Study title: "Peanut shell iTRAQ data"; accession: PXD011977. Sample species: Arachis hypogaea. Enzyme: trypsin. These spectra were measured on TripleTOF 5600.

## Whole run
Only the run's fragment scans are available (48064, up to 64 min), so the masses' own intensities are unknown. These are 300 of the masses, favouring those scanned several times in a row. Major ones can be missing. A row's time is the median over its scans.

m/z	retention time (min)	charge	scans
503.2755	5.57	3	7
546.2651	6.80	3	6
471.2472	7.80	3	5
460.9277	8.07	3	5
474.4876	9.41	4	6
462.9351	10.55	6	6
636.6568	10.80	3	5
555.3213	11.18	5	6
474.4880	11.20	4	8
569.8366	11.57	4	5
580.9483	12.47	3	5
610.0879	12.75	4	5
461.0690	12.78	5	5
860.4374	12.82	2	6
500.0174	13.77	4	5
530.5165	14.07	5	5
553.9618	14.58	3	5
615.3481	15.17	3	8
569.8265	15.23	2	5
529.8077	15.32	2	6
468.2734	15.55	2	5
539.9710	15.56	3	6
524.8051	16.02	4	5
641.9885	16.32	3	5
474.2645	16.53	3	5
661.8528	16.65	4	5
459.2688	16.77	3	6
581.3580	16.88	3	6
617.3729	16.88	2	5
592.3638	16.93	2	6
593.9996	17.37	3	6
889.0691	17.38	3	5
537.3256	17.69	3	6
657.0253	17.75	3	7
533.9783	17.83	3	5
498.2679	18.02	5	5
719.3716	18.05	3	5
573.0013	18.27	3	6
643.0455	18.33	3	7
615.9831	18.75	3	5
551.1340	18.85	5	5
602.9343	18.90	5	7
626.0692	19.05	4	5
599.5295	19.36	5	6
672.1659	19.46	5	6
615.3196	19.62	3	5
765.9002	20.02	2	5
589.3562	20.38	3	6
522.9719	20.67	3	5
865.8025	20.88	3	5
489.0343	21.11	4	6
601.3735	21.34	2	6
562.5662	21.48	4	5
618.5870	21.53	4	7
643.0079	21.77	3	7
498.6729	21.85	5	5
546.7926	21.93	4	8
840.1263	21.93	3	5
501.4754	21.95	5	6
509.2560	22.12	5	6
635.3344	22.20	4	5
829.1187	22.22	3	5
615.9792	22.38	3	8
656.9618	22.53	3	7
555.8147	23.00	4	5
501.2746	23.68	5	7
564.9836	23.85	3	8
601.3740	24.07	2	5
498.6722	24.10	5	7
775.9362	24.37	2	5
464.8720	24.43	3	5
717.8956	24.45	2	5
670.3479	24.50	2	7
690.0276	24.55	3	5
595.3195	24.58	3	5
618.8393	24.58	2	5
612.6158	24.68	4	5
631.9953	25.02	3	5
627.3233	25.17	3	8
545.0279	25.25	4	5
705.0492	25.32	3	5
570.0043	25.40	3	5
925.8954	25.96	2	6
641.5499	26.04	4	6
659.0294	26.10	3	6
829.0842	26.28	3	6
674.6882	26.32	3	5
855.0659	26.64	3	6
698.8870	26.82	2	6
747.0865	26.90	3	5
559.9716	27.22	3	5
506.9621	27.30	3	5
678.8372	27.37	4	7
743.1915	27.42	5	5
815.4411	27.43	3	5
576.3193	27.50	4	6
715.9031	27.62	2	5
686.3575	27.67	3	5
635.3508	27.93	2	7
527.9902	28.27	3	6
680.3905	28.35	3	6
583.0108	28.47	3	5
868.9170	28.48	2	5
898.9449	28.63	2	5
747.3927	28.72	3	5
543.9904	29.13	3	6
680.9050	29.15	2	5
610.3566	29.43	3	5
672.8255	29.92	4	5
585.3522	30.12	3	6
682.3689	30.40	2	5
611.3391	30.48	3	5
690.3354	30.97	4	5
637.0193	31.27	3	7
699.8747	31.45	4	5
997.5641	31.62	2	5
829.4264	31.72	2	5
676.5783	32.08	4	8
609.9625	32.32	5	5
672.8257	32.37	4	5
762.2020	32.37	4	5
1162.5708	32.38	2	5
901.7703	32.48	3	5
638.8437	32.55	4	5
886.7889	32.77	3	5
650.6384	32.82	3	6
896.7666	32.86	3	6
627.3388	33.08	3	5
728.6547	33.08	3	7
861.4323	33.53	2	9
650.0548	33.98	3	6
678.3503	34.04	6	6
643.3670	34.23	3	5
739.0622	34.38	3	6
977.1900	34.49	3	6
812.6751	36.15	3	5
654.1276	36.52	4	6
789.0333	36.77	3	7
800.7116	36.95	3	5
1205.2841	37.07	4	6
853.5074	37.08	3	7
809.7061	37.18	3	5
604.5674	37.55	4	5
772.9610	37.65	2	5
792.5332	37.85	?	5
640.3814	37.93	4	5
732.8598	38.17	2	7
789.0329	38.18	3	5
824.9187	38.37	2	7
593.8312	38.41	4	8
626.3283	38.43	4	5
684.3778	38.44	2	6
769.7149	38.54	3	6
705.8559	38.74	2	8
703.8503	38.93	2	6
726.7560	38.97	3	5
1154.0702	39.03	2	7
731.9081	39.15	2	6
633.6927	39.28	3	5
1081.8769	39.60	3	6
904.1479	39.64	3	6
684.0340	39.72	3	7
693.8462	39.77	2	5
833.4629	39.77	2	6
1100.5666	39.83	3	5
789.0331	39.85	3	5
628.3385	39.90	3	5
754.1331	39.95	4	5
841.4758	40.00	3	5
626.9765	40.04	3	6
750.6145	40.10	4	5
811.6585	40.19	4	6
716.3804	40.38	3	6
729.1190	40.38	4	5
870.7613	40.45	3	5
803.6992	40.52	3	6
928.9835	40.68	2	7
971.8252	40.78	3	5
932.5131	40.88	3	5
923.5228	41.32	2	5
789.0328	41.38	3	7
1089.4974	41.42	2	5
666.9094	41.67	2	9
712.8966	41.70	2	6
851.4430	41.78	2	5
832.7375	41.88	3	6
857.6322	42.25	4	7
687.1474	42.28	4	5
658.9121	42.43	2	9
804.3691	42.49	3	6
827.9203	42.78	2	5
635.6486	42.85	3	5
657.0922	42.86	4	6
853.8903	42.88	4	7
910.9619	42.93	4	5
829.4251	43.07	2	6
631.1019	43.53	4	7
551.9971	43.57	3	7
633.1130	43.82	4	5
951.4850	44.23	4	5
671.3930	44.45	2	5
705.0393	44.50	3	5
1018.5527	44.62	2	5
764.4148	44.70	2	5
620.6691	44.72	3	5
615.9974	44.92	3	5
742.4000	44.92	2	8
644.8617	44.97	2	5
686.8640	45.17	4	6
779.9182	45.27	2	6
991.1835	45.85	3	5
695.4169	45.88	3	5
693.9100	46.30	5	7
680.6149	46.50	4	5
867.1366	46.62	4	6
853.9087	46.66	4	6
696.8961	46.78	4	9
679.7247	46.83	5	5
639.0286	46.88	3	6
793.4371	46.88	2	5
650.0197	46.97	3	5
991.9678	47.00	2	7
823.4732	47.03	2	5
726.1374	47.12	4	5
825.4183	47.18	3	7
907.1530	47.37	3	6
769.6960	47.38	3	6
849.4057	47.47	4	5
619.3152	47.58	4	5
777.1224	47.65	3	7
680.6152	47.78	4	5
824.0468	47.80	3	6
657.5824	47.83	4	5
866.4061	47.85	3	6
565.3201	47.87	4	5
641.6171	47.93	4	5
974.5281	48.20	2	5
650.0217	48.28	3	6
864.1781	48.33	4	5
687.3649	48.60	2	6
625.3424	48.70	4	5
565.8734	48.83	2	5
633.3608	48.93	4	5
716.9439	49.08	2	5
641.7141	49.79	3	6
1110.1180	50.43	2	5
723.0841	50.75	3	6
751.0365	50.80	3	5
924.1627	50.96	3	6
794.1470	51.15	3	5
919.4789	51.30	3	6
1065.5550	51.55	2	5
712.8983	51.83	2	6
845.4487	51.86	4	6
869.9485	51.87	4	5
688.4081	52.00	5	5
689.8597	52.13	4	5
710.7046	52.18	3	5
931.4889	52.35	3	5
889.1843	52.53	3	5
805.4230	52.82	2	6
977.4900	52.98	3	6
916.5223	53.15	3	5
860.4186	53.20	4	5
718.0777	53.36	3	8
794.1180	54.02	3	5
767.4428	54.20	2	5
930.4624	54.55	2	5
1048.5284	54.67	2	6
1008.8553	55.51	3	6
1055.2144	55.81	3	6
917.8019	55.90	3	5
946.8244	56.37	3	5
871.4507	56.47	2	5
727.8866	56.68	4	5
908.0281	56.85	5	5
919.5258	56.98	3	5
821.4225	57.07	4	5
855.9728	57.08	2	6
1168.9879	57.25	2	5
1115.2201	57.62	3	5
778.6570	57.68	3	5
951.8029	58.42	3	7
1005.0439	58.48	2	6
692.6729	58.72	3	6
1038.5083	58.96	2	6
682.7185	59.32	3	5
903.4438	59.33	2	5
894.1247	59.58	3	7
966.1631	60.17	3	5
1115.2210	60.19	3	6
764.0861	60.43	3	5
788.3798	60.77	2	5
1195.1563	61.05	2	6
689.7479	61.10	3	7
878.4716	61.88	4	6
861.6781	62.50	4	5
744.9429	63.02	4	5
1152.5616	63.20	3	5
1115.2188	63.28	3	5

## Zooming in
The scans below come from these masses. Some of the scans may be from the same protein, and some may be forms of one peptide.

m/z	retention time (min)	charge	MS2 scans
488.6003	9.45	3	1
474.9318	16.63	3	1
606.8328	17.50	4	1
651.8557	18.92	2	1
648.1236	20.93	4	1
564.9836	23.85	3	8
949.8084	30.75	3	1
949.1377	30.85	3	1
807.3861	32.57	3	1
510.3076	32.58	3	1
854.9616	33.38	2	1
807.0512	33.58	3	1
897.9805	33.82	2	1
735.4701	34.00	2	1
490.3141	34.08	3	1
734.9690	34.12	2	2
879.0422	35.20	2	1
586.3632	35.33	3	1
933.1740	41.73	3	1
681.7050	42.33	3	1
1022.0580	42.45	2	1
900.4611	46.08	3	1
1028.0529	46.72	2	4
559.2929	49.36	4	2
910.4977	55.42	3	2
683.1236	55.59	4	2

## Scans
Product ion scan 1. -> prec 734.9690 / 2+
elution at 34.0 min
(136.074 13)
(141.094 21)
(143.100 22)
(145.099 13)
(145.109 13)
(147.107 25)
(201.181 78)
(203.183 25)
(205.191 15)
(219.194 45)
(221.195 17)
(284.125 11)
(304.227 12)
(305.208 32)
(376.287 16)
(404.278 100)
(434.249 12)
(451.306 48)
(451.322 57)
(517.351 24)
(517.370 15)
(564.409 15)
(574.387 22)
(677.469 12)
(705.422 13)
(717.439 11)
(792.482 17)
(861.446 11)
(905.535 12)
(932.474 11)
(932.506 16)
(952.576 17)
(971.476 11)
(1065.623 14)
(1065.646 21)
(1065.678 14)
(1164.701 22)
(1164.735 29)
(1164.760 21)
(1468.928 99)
Possible identities:
#1 [+304.2054]-VLGMSLLK[+304.2054] [very strong]
Source protein: Lactoylglutathione lyase (Ahy_A03g016950, A0A445E4T5)
Peaks accounted for: 376.29 (a1), 404.28 (b1), 451.32 (y1), 517.37 (b2), 564.41 (y2), 574.39 (b3), 705.42 (b4), 905.54 (b6), 952.58 (y6), 1065.68 (y7)

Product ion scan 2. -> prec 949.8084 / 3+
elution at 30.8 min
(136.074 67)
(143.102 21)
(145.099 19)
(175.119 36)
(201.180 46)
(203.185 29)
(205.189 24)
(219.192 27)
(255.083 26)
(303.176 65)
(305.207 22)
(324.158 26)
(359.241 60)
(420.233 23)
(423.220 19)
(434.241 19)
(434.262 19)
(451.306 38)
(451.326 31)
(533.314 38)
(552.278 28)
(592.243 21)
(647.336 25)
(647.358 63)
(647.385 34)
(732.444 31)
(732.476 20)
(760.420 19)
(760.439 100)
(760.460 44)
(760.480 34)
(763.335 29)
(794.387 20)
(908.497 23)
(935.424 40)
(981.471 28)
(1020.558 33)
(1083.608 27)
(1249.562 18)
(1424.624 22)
Possible identities:
#1 [+304.2054]-MEQTLLLNGYQSNLSSTNAGDQR via the M+3 peak [weak]
#2 [+304.2054]-MEQTLLLN[+0.9840]GYQSNLSSTNAGDQR via the M+2 peak [very weak]
Source protein: Ubiquitin-like domain-containing protein (Ahy_B06g079786, A0A444YG33), if the peptide is right
Peaks accounted for, assuming the first: 136.07 (immonium Y), 175.12 (y1), 303.18 (y2), 305.21 (intact tag), 794.39 (b4), 935.42 (y9), 1020.56 (b6), 1249.56 (y12)

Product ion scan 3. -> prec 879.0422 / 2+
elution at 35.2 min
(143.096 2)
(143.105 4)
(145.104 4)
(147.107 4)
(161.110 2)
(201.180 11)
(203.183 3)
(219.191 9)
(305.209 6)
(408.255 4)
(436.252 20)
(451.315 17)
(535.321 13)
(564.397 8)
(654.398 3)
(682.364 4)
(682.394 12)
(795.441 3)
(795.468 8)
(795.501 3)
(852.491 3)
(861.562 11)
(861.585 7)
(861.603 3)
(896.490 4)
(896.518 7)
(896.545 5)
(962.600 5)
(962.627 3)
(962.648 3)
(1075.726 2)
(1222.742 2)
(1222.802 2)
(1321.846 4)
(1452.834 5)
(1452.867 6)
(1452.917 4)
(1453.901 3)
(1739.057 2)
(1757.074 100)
Possible identities:
#1 [+304.2054]-MVFLTPTVIK[+304.2054] [very strong]
Source protein: Leucine aminopeptidase (Ahy_B09g099503, A0A444XUU8)
Peaks accounted for: 305.21 (intact tag), 408.26 (a1), 436.25 (b1), 451.32 (y1), 535.32 (b2), 564.40 (y2), 654.40 (a3), 682.39 (b3), 795.47 (b4), 861.56 (y5), 896.52 (b5), 962.63 (y6), 1321.85 (y9), 1757.07 (parent)

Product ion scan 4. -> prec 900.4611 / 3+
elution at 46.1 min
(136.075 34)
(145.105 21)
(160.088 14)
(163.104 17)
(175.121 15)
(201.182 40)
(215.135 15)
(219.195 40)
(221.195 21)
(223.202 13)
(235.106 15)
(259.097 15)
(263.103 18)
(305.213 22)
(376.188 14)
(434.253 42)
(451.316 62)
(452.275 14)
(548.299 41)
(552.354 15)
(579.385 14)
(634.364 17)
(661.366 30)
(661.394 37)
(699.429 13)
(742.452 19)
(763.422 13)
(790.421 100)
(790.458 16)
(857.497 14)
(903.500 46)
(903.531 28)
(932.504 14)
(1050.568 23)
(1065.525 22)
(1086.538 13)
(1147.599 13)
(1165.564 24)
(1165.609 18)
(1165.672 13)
Possible identities:
#1 [+304.2054]-ENLEIFDFSLTNDDYQK[+304.2054] [very strong]
Source protein: NADP-dependent oxidoreductase domain-containing protein (Ahy_B07g088907, A0A444YFV7)
Peaks accounted for: 136.08 (immonium Y), 235.11 (int(FS)), 263.10 (int(FD)), 305.21 (intact tag), 376.19 (int(IFD)), 434.25 (b1), 451.32 (y1), 548.30 (b2), 579.39 (y2), 661.39 (b3), 742.45 (y3), 790.42 (b4), 903.50 (b5), 1050.57 (b6), 1086.54 (y6), 1147.60 (b7-H2O), 1165.61 (b7)

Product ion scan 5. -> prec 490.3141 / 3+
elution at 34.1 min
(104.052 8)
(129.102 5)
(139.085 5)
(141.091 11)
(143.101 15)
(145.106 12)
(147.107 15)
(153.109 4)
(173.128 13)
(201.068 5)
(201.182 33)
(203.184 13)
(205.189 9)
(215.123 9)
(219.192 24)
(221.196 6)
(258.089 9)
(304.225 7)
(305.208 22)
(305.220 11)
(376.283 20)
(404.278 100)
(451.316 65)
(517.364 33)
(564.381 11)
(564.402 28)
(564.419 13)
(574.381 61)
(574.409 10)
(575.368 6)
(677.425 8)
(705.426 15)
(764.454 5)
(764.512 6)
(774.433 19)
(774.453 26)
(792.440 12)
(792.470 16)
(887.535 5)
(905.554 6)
Same neutral mass as scan 1, at another charge and at about the same time. Recurring here: scan 1's b1, b2, b3, b4, b6, y1 and y2.
Possible identities:
#1 [+304.2054]-VLGMSLLK[+304.2054] [very strong]
Source protein: Lactoylglutathione lyase (Ahy_A03g016950, A0A445E4T5)
Peaks accounted for: 104.05 (immonium M), 376.28 (a1), 404.28 (b1), 451.32 (y1), 517.36 (b2), 564.40 (y2), 574.38 (b3), 705.43 (b4), 764.51 (y4), 774.45 (b5-H2O), 792.47 (b5), 887.54 (b6-H2O), 905.55 (b6)

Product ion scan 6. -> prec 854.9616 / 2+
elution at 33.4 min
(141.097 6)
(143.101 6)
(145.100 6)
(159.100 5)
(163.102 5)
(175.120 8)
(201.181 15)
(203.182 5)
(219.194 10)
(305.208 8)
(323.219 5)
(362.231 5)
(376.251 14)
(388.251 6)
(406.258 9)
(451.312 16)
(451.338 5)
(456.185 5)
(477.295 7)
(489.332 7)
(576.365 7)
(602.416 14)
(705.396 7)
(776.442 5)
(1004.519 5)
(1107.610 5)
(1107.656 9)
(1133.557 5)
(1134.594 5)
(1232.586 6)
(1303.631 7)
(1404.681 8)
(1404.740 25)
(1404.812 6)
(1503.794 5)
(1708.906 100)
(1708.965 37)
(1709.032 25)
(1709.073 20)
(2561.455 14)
Possible identities:
#1 [+304.2054]-TAVEAEMNSIIAR [strong]
Source protein: Nas2 N-terminal domain-containing protein (Ahy_B03g064874, A0A445A0G2)
Peaks accounted for: 175.12 (y1), 406.26 (b1), 477.30 (b2), 576.37 (b3), 705.40 (b4), 776.44 (b5), 1004.52 (y9), 1133.56 (y10), 1708.91 (parent)

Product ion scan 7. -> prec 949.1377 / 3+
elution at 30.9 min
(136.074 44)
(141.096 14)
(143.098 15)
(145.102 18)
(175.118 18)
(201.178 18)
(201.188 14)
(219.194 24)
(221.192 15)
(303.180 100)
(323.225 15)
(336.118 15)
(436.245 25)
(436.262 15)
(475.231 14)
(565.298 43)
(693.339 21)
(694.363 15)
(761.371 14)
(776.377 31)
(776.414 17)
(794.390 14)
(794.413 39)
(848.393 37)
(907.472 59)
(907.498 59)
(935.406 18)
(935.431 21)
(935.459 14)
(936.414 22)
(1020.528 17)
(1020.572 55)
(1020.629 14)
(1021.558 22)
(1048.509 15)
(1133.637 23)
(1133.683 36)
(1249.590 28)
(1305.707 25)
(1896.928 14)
Possible identities:
#1 [+304.2054]-MEQTLLLN[+0.9840]GYQSNLSSTNAGDQR [strong]
Source protein: Ubiquitin-like domain-containing protein (Ahy_B06g079786, A0A444YG33)
Peaks accounted for: 136.07 (immonium Y), 175.12 (y1), 303.18 (y2), 436.26 (b1), 475.23 (y4), 565.30 (b2), 761.37 (y7), 776.38 (b4-H2O), 794.41 (b4), 848.39 (y8), 907.50 (b5), 935.41 (y9), 1020.57 (b6), 1048.51 (y10), 1133.64 (b7), 1249.59 (y12), 1305.71 (b9)

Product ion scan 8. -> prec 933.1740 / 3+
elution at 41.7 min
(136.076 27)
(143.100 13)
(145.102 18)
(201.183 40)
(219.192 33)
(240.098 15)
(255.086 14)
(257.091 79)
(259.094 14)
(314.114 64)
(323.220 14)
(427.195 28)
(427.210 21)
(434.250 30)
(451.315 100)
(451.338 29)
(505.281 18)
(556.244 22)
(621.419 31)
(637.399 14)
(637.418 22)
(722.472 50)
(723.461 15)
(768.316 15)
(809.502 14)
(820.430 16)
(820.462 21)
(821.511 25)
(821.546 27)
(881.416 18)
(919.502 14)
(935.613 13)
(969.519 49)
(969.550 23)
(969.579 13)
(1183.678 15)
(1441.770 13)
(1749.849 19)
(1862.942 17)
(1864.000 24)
Possible identities: no confident match

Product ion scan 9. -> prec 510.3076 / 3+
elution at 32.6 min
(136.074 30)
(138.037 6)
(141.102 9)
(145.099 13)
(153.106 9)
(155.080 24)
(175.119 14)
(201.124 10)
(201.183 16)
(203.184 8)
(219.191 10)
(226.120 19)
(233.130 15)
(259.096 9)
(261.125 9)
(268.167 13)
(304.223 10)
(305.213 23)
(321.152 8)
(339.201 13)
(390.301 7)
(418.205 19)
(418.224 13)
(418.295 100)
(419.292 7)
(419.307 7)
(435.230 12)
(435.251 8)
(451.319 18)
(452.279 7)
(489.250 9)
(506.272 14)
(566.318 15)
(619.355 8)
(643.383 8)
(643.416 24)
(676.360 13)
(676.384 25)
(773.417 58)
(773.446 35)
Possible identities:
#1 [+304.2054]-LPQLPGIAPYR [very strong]
Source protein: phosphoenolpyruvate carboxylase (Ahy_A09g041379, A0A445BCL2)
Peaks accounted for: 136.07 (immonium Y), 155.08 (int(PG)), 175.12 (y1), 226.12 (int(PQ)), 233.13 (int(PY-CO)), 261.13 (int(PY)), 268.17 (int(LPG)), 305.21 (intact tag), 321.15 (y2-NH3), 339.20 (int(PQL)), 390.30 (a1), 418.21 (y3-NH3), 418.30 (b1), 435.23 (y3), 435.25 (y8-NH3^2+), 489.25 (y4-NH3), 506.27 (y4), 619.36 (y5), 643.42 (b3), 676.38 (y6), 773.42 (y7)

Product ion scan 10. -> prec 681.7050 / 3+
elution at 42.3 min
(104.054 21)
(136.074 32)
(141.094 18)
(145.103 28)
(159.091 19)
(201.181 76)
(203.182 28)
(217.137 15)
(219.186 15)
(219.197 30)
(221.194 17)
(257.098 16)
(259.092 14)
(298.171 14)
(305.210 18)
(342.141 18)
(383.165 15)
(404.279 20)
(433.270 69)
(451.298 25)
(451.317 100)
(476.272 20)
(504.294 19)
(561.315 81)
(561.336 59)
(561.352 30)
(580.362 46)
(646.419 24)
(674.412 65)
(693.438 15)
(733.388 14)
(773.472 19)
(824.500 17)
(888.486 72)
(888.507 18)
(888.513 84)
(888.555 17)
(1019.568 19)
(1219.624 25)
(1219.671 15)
Possible identities:
#1 [+304.2054]-QAGIVDMAEMLEK[+304.2054] [very strong]
Source protein: phosphoenolpyruvate carboxylase (Ahy_A09g041379, A0A445BCL2)
Peaks accounted for: 104.05 (immonium M), 305.21 (intact tag), 433.27 (b1), 451.32 (y1), 561.34 (b3), 580.36 (y2), 646.42 (a4), 674.41 (b4), 693.44 (y3), 733.39 (y10-NH3^2+), 773.47 (b5), 824.50 (y4), 888.51 (b6), 1019.57 (b7), 1219.62 (b9)

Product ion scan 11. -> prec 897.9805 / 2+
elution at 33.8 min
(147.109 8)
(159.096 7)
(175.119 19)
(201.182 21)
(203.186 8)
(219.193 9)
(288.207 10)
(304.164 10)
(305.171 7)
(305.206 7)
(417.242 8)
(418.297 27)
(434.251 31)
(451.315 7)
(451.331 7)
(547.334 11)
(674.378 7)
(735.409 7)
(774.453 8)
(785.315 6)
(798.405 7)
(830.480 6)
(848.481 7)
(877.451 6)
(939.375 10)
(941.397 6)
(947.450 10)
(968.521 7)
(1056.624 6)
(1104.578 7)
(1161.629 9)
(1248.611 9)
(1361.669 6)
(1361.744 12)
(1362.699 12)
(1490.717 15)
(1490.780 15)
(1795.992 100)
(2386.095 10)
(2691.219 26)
Possible identities:
#1 [+304.2054]-EITSIWQTDELR [very strong]
Source protein: phosphoenolpyruvate carboxylase (Ahy_A09g041379, A0A445BCL2)
Peaks accounted for: 175.12 (y1), 417.24 (y3), 434.25 (b1), 547.33 (b2), 735.41 (b4), 830.48 (b5-H2O), 947.45 (y7), 1248.61 (y10), 1361.67 (b9-NH3), 1490.72 (b10-NH3)

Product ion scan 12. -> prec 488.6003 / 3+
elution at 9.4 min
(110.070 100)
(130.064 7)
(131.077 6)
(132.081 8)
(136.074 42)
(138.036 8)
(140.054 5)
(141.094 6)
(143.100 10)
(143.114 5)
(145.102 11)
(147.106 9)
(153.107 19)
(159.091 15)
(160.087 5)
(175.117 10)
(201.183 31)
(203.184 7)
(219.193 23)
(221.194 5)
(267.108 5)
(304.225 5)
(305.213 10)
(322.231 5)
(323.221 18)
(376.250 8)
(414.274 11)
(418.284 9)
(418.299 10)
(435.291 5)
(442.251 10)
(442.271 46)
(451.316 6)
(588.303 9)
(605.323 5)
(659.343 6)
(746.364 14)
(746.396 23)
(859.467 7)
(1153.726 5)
Possible identities:
#1 [+304.2054]-HYISAGLNER [very strong]
Source protein: Pentacotripeptide-repeat region of PRORP domain-containing protein (Ahy_A02g007817, A0A445EDI2)
Peaks accounted for: 110.07 (immonium H), 136.07 (immonium Y), 175.12 (y1), 414.27 (a1), 442.27 (b1), 588.30 (y5), 605.32 (b2), 659.34 (y6), 746.36 (y7), 859.47 (y8)

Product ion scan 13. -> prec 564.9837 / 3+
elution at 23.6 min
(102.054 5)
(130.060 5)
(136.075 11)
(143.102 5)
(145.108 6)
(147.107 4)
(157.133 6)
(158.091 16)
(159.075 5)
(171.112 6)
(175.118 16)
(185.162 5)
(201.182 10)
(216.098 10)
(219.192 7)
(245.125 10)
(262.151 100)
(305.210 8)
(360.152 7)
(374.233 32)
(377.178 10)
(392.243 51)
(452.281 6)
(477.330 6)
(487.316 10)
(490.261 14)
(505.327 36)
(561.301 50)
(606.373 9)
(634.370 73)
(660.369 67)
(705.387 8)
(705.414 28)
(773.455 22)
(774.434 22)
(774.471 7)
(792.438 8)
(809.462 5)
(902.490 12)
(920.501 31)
Possible identities:
#1 [+304.2054]-SIEASQIVALDSR [very strong]
Source protein: Leucine aminopeptidase (Ahy_B09g099503, A0A444XUU8)
Peaks accounted for: 102.05 (immonium E), 158.09 (y1-NH3), 159.08 (int(AS)), 171.11 (int(VA)), 175.12 (y1), 216.10 (int(SQ)), 245.13 (y2-NH3), 262.15 (y2), 305.21 (intact tag), 360.15 (y3-NH3), 377.18 (y3), 392.24 (b1), 477.33 (a2), 487.32 (b2-H2O), 490.26 (y4), 505.33 (b2), 561.30 (y5), 606.37 (a3), 634.37 (b3), 660.37 (y6), 705.41 (b4), 773.46 (y7), 774.43 (b5-H2O), 792.44 (b5), 902.49 (b6-H2O), 920.50 (b6)

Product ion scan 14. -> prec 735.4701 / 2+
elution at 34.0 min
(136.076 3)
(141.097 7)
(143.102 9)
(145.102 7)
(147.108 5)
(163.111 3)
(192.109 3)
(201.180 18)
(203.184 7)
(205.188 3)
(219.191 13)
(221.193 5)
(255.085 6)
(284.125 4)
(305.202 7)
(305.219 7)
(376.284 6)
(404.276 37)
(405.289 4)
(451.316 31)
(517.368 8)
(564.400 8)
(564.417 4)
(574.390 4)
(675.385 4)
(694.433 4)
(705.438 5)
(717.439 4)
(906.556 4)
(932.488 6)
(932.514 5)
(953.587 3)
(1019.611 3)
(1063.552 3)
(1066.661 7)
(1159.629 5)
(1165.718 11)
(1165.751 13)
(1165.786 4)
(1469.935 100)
Possible identities:
#1 [+304.2054]-VLGMSLLK[+304.2054] via the M+1 peak [very strong]
Source protein: Lactoylglutathione lyase (Ahy_A03g016950, A0A445E4T5)
Peaks accounted for: 376.28 (a1), 404.28 (b1), 451.32 (y1), 517.37 (b2), 564.40 (y2), 574.39 (b3), 705.44 (b4)

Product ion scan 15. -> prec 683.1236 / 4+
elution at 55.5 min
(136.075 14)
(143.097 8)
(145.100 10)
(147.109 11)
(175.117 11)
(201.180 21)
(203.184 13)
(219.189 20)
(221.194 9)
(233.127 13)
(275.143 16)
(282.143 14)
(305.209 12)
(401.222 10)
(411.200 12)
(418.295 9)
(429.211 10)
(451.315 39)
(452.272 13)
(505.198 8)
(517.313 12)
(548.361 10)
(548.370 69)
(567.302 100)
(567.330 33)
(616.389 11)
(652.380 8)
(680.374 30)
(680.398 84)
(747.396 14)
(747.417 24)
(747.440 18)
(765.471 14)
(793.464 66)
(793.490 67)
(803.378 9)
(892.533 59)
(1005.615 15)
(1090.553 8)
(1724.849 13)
Possible identities:
#1 [+304.2054]-FDLLVLPPSFPYGGMENPK[+304.2054] [strong]
Source protein: Leucine aminopeptidase (Ahy_B09g099503, A0A444XUU8)
Peaks accounted for: 136.08 (immonium Y), 282.14 (int(PPS)), 305.21 (intact tag), 429.21 (int(PPSF)), 451.32 (y1), 452.27 (b1), 548.37 (y2), 567.30 (b2), 652.38 (a3), 680.40 (b3), 765.47 (a4), 793.46 (b4), 892.53 (b5), 1005.62 (b6), 1724.85 (y13)

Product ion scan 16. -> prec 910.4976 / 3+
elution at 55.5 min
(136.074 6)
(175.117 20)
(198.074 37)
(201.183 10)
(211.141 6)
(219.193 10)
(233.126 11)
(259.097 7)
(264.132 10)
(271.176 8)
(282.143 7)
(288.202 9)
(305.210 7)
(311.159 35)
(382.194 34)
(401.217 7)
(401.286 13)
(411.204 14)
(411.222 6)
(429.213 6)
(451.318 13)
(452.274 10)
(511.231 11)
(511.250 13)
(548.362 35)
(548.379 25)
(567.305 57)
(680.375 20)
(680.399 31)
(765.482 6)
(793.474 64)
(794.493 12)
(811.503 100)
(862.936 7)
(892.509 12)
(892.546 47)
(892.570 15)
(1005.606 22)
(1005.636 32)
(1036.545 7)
The same neutral mass as scan 15, at another charge and at about the same time. Shared peaks include scan 15's b1, b2, b3, b4, b5, b6, y1 and y2.
Possible identities:
#1 [+304.2054]-FDLLVLPPSFPYGGMENPK[+304.2054] [very strong]
Source protein: Leucine aminopeptidase (Ahy_B09g099503, A0A444XUU8)
Peaks accounted for: 136.07 (immonium Y), 282.14 (int(PPS)), 429.21 (int(PPSF)), 451.32 (y1), 452.27 (b1), 548.38 (y2), 567.31 (b2), 680.40 (b3), 765.48 (a4), 793.47 (b4), 862.94 (y13^2+), 892.55 (b5), 1005.64 (b6), 1036.55 (y7)

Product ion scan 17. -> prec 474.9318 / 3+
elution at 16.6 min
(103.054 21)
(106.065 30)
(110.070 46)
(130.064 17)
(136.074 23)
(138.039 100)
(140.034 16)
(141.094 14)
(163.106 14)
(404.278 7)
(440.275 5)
Possible identities: unassigned

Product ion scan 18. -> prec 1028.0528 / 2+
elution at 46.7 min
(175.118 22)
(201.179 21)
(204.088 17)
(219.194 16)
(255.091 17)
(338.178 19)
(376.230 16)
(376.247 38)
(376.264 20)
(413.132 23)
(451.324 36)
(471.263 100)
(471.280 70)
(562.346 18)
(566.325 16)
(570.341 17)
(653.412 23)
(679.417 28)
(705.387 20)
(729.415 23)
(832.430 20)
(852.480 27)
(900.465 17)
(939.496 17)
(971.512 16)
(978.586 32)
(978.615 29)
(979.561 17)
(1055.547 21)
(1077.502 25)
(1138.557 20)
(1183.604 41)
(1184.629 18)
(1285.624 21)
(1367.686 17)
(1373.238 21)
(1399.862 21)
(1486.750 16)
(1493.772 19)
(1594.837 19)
Possible identities:
#1 [+304.2054]-AWGQSQDLAYLPVFR [strong]
Source protein: VHS domain-containing protein (Ahy_A06g027769, A0A445CPP2)
Peaks accounted for: 175.12 (y1), 376.25 (b1), 978.59 (y8), 1493.77 (y13)

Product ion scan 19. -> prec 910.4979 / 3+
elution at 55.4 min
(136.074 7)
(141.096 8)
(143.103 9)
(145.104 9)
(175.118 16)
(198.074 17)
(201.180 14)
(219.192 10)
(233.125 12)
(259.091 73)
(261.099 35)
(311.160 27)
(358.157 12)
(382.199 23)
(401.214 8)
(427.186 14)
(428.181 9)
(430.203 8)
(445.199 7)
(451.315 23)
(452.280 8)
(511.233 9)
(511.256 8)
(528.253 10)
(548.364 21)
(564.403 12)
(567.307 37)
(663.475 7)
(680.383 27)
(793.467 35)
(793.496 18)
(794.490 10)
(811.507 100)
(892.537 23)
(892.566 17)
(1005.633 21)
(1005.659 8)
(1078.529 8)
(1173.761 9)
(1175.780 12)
The same precursor as scan 16 and at about the same time. The peaks in common include that scan's b1, b2, b3, b4, b5, b6 and y1.
Possible identities:
#1 [+304.2054]-FDLLVLPPSFPYGGMENPK[+304.2054] [strong]
Source protein: Leucine aminopeptidase (Ahy_B09g099503, A0A444XUU8)
Peaks accounted for: 136.07 (immonium Y), 451.32 (y1), 452.28 (b1), 548.36 (y2), 567.31 (b2), 680.38 (b3), 793.47 (b4), 892.54 (b5), 1005.63 (b6)

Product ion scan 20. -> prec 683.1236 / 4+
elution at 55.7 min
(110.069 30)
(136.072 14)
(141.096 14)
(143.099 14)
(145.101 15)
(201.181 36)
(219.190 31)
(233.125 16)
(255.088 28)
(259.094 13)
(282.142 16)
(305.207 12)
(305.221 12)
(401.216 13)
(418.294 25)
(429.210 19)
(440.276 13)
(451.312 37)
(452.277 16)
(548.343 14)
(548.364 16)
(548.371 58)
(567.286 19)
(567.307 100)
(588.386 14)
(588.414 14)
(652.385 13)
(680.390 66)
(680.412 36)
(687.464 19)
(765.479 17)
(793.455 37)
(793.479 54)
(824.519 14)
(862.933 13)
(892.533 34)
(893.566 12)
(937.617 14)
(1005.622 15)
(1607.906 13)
Same precursor as scan 15 and at about the same time. The peaks in common include scan 15's b1, b2, b3, b4, b5, b6, y1 and y2.
Possible identities:
#1 [+304.2054]-FDLLVLPPSFPYGGMENPK[+304.2054] [strong]
Source protein: Leucine aminopeptidase (Ahy_B09g099503, A0A444XUU8)
Peaks accounted for: 282.14 (int(PPS)), 429.21 (int(PPSF)), 451.31 (y1), 452.28 (b1), 548.37 (y2), 567.31 (b2), 652.39 (a3), 680.39 (b3), 765.48 (a4), 793.48 (b4), 862.93 (y13^2+), 892.53 (b5), 1005.62 (b6)

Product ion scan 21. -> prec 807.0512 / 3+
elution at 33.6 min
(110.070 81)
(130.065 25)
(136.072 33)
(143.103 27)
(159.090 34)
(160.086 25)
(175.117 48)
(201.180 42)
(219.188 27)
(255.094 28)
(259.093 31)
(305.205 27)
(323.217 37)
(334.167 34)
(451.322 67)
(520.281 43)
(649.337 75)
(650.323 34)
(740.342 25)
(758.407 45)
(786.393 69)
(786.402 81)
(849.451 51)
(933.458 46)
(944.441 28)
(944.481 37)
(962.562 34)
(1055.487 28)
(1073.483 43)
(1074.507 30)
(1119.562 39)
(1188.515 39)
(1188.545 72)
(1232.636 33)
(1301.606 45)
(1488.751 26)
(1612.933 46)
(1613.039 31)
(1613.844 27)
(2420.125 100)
Possible identities:
#1 [+304.2054]-TNEHFWLNEGFTTYAER [very strong]
Source protein: Leucine aminopeptidase (Ahy_B09g099503, A0A444XUU8)
Peaks accounted for: 110.07 (immonium H), 136.07 (immonium Y), 159.09 (immonium W), 175.12 (y1), 649.34 (b3), 740.34 (y6), 758.41 (a4), 786.40 (b4), 933.46 (b5), 944.44 (y8), 1055.49 (y9-H2O), 1073.48 (y9), 1119.56 (b6), 1232.64 (b7)

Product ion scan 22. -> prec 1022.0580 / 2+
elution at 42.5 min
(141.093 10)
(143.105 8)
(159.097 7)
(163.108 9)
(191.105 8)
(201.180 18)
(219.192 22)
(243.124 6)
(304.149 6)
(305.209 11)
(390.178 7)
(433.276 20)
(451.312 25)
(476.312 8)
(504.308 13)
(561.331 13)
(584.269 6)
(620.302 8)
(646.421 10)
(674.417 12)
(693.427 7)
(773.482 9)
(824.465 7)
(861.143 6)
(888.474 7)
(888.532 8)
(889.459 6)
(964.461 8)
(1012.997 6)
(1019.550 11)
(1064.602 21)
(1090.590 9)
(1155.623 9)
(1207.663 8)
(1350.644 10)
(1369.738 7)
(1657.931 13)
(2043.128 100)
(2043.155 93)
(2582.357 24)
Same neutral mass as scan 10, in a different charge state and at about the same time. Shared peaks include that scan's b1, b3, b4, b5, b7 and y1.
Possible identities:
#1 [+304.2054]-QAGIVDMAEMLEK[+304.2054] [very strong]
Source protein: phosphoenolpyruvate carboxylase (Ahy_A09g041379, A0A445BCL2)
Peaks accounted for: 433.28 (b1), 451.31 (y1), 476.31 (a2), 504.31 (b2), 561.33 (b3), 646.42 (a4), 674.42 (b4), 773.48 (b5), 1019.55 (b7), 1090.59 (b8), 1155.62 (y7)

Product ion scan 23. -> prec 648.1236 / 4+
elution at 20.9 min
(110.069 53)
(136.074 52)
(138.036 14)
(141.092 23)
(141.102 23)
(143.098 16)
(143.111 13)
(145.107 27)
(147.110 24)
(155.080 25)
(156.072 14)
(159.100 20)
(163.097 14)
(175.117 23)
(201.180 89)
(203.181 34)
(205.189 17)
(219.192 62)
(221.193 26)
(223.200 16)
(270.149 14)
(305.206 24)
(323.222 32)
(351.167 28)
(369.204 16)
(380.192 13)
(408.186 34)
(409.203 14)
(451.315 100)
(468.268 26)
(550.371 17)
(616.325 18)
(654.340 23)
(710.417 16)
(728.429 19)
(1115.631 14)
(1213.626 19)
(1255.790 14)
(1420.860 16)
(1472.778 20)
Possible identities:
#1 [+304.2054]-YFLHQHTIQLGQPATVK[+304.2054] [strong]
Source protein: Proteasome subunit beta (Ahy_A10g048019, A0A445B427)
Peaks accounted for: 110.07 (immonium H), 136.07 (immonium Y), 451.32 (y1), 468.27 (b1), 616.33 (b7^2+), 710.42 (b3-H2O), 728.43 (b3), 1213.63 (b7-H2O), 1472.78 (b9)

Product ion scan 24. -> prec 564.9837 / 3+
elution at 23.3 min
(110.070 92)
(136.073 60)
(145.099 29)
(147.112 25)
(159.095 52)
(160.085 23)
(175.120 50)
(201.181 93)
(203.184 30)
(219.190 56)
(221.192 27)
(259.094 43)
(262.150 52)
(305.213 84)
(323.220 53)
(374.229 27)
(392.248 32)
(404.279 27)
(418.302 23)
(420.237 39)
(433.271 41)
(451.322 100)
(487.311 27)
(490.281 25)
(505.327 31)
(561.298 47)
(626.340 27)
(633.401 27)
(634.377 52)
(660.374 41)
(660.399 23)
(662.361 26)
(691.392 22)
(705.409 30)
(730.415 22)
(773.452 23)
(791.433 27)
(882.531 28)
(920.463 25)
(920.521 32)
Same precursor as scan 13 and at about the same time. Shared peaks include scan 13's b2, b3, b4, y1, y2, y5, y6 and y7.
Possible identities:
#1 [+304.2054]-SIEASQIVALDSR [very strong]
Source protein: Leucine aminopeptidase (Ahy_B09g099503, A0A444XUU8)
Peaks accounted for: 175.12 (y1), 262.15 (y2), 305.21 (intact tag), 392.25 (b1), 487.31 (b2-H2O), 505.33 (b2), 561.30 (y5), 634.38 (b3), 660.37 (y6), 705.41 (b4), 773.45 (y7)

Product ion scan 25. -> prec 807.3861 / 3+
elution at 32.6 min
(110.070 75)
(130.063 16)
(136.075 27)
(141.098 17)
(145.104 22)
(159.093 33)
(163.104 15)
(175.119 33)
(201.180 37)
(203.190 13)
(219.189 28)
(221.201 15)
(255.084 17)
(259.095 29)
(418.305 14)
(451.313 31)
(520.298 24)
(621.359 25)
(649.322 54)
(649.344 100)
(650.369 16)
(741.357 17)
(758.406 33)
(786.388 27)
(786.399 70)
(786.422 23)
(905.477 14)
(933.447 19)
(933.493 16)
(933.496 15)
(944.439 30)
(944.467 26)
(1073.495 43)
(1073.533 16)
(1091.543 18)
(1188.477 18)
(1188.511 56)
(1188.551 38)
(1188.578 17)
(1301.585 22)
Compared with scan 21, the neutral mass is about 1.00 Da heavier. Recurring here: that scan's b3, b4, y1, y8 and y9.
Possible identities:
#1 [+304.2054]-TNEHFWLN[+0.9840]EGFTTYAER [very strong]
Source protein: Leucine aminopeptidase (Ahy_B09g099503, A0A444XUU8)
Peaks accounted for: 110.07 (immonium H), 136.08 (immonium Y), 159.09 (immonium W), 175.12 (y1), 520.30 (b2), 621.36 (a3), 649.34 (b3), 758.41 (a4), 786.40 (b4), 933.45 (b13-NH3^2+), 944.44 (y8), 1073.50 (y9), 1188.51 (y10), 1301.59 (y11)

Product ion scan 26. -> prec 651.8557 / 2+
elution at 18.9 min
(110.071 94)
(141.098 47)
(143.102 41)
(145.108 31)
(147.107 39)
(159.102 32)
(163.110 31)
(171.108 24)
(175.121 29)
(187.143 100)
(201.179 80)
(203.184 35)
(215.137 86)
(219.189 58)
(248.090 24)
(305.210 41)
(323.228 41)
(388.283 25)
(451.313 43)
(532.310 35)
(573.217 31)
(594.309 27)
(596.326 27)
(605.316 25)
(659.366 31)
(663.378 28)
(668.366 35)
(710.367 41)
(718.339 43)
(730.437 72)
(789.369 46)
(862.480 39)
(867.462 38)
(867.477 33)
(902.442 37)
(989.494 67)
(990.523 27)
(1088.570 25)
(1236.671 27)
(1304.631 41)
Possible identities:
#1 TIVSLANEAATGR [moderate]
Source protein: Leucine aminopeptidase (Ahy_B09g099503, A0A444XUU8), if the peptide is right
Peaks accounted for: 175.12 (y1), 187.14 (a2), 215.14 (b2), 718.34 (y7), 789.37 (y8), 989.49 (y10), 1088.57 (y11)

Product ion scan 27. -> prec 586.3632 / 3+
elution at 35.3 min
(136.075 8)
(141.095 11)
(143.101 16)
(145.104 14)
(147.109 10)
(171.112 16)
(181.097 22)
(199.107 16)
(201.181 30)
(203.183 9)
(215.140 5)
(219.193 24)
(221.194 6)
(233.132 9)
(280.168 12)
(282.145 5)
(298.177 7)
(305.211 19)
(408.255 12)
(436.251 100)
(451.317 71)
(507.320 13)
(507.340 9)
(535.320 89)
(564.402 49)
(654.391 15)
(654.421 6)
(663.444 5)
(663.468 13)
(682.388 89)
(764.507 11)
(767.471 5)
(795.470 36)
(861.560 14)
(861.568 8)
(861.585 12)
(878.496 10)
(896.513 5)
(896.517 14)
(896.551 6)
Same neutral mass as scan 3, in a different charge state and at about the same time. Shared peaks include scan 3's b1, b2, b3, b4, b5, y1, y2 and y5.
Possible identities:
#1 [+304.2054]-MVFLTPTVIK[+304.2054] [very strong]
Source protein: Leucine aminopeptidase (Ahy_B09g099503, A0A444XUU8)
Peaks accounted for: 171.11 (int(TP-CO)), 181.10 (int(TP-H2O)), 199.11 (int(TP)), 215.14 (int(LT)), 298.18 (int(PTV)), 305.21 (intact tag), 408.26 (a1), 436.25 (b1), 451.32 (y1), 507.32 (a2), 535.32 (b2), 564.40 (y2), 654.39 (a3), 663.47 (y3), 682.39 (b3), 767.47 (a4), 795.47 (b4), 861.57 (y5), 896.52 (b5)

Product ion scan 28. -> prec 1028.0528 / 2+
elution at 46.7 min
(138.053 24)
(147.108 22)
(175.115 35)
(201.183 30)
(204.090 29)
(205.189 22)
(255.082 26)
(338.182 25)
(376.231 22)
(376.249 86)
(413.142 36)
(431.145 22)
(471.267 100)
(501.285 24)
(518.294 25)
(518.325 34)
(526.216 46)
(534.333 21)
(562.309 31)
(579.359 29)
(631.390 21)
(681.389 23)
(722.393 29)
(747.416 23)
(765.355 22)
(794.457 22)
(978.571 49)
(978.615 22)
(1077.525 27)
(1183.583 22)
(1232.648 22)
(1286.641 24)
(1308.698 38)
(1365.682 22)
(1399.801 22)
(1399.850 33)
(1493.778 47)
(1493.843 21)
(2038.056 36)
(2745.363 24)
The same precursor as scan 18 and at about the same time. Recurring here: that scan's b1, y8 and y13.
Possible identities:
#1 [+304.2054]-AWGQSQDLAYLPVFR [strong]
Source protein: VHS domain-containing protein (Ahy_A06g027769, A0A445CPP2)
Peaks accounted for: 376.25 (b1), 501.29 (y4-NH3), 534.33 (a2), 631.39 (y5), 747.42 (b4), 794.46 (y6), 978.57 (y8), 1077.53 (b7), 1308.70 (y11), 1493.78 (y13)

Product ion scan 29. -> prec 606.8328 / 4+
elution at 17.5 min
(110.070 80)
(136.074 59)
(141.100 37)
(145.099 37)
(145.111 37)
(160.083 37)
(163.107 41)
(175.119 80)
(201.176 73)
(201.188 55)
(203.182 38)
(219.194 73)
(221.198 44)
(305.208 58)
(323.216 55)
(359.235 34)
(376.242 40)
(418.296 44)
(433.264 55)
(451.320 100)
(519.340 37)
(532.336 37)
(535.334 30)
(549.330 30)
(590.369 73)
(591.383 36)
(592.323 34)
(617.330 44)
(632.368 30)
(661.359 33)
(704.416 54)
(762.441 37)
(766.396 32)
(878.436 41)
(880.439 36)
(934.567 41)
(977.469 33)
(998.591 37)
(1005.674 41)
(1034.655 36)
Possible identities:
#1 [+304.2054]-K[+304.2054]M[+15.9949]NVHPDVNFEELAR via the M+1 peak [weak]
Source protein: AAA+ ATPase domain-containing protein (Ahy_B06g081011, A0A444YJW3), if the peptide is right
Peaks accounted for: 110.07 (immonium H), 175.12 (y1), 359.24 (y3), 549.33 (b4^2+), 617.33 (y5), 878.44 (y7), 998.59 (b3)

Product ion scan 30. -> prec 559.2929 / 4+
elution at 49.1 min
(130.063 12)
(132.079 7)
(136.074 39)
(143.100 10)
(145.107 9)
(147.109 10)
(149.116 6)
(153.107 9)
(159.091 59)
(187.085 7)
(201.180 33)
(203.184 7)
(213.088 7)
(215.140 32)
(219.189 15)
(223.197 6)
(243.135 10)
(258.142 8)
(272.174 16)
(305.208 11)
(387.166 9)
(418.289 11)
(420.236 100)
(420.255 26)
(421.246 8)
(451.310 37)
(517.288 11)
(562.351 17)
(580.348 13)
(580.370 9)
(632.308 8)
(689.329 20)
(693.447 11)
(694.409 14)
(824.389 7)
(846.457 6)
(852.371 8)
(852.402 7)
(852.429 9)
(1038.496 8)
Possible identities:
#1 [+304.2054]-DPDGYWIEIFDQK[+304.2054] [very strong]
Source protein: Lactoylglutathione lyase (Ahy_A03g016950, A0A445E4T5)
Peaks accounted for: 136.07 (immonium Y), 159.09 (immonium W), 305.21 (intact tag), 420.24 (b1), 421.25 (y4^2+), 451.31 (y1), 517.29 (b2), 562.35 (y2-NH3), 632.31 (b3), 689.33 (b4), 694.41 (y3), 852.40 (b5), 1038.50 (b6)

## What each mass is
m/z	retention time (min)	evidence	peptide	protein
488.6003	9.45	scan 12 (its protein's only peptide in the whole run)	[+304.2054]-HYISAGLNER	Pentacotripeptide-repeat region of PRORP domain-containing protein (A0A445EDI2) (rests on one peptide)
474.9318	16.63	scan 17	unknown	-
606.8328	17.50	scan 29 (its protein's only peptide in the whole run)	[+304.2054]-K[+304.2054]M[+15.9949]NVHPDVNFEELAR via the M+1 peak (only a guess)	AAA+ ATPase domain-containing protein (A0A444YJW3), if the peptide is right (rests on one peptide)
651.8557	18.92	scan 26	TIVSLANEAATGR (uncertain)	Leucine aminopeptidase (A0A444XUU8), if the peptide is right
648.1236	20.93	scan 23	[+304.2054]-YFLHQHTIQLGQPATVK[+304.2054]	Proteasome subunit beta (A0A445B427)
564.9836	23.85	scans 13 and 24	[+304.2054]-SIEASQIVALDSR	Leucine aminopeptidase (A0A444XUU8)
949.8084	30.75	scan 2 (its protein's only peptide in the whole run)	[+304.2054]-MEQTLLLNGYQSNLSSTNAGDQR via the M+3 peak (only a guess)	Ubiquitin-like domain-containing protein (A0A444YG33), if the peptide is right (rests on one peptide)
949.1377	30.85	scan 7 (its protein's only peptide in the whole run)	[+304.2054]-MEQTLLLN[+0.9840]GYQSNLSSTNAGDQR	Ubiquitin-like domain-containing protein (A0A444YG33) (rests on one peptide)
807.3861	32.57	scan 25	[+304.2054]-TNEHFWLN[+0.9840]EGFTTYAER	Leucine aminopeptidase (A0A444XUU8)
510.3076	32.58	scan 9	[+304.2054]-LPQLPGIAPYR	phosphoenolpyruvate carboxylase (A0A445BCL2)
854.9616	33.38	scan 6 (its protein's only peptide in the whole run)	[+304.2054]-TAVEAEMNSIIAR	Nas2 N-terminal domain-containing protein (A0A445A0G2) (rests on one peptide)
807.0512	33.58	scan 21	[+304.2054]-TNEHFWLNEGFTTYAER	Leucine aminopeptidase (A0A444XUU8)
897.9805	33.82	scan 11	[+304.2054]-EITSIWQTDELR	phosphoenolpyruvate carboxylase (A0A445BCL2)
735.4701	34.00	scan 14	[+304.2054]-VLGMSLLK[+304.2054] via the M+1 peak	Lactoylglutathione lyase (A0A445E4T5)
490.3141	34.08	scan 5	[+304.2054]-VLGMSLLK[+304.2054]	Lactoylglutathione lyase (A0A445E4T5)
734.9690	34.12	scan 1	[+304.2054]-VLGMSLLK[+304.2054]	Lactoylglutathione lyase (A0A445E4T5)
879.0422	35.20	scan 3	[+304.2054]-MVFLTPTVIK[+304.2054]	Leucine aminopeptidase (A0A444XUU8)
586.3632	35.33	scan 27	[+304.2054]-MVFLTPTVIK[+304.2054]	Leucine aminopeptidase (A0A444XUU8)
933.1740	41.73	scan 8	unknown	-
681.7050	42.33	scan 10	[+304.2054]-QAGIVDMAEMLEK[+304.2054]	phosphoenolpyruvate carboxylase (A0A445BCL2)
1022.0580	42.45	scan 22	[+304.2054]-QAGIVDMAEMLEK[+304.2054]	phosphoenolpyruvate carboxylase (A0A445BCL2)
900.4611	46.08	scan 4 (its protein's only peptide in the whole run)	[+304.2054]-ENLEIFDFSLTNDDYQK[+304.2054]	NADP-dependent oxidoreductase domain-containing protein (A0A444YFV7) (rests on one peptide)
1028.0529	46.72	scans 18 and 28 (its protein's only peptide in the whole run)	[+304.2054]-AWGQSQDLAYLPVFR	VHS domain-containing protein (A0A445CPP2) (rests on one peptide)
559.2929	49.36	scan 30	[+304.2054]-DPDGYWIEIFDQK[+304.2054]	Lactoylglutathione lyase (A0A445E4T5)
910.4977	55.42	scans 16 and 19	[+304.2054]-FDLLVLPPSFPYGGMENPK[+304.2054]	Leucine aminopeptidase (A0A444XUU8)
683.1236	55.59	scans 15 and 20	[+304.2054]-FDLLVLPPSFPYGGMENPK[+304.2054]	Leucine aminopeptidase (A0A444XUU8)

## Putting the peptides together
- Scans 1, 5, 14 and 30: 2 peptides of Lactoylglutathione lyase (Ahy_A03g016950, A0A445E4T5). These scans cover residues 100-107 and 220-232 of its 242 residues.
- Scans 3, 13, 15, 16, 19, 20, 21, 24, 25 and 27: 4 peptides of Leucine aminopeptidase (Ahy_B09g099503, A0A444XUU8). These scans cover residues 264-292, 318-334 and 508-520 of its 609 residues. Scan 26 may belong here too.
- Scans 9, 10, 11 and 22: 3 peptides of phosphoenolpyruvate carboxylase (Ahy_A09g041379, A0A445BCL2). These scans cover residues 119-131, 258-269 and 504-514 of its 1096 residues.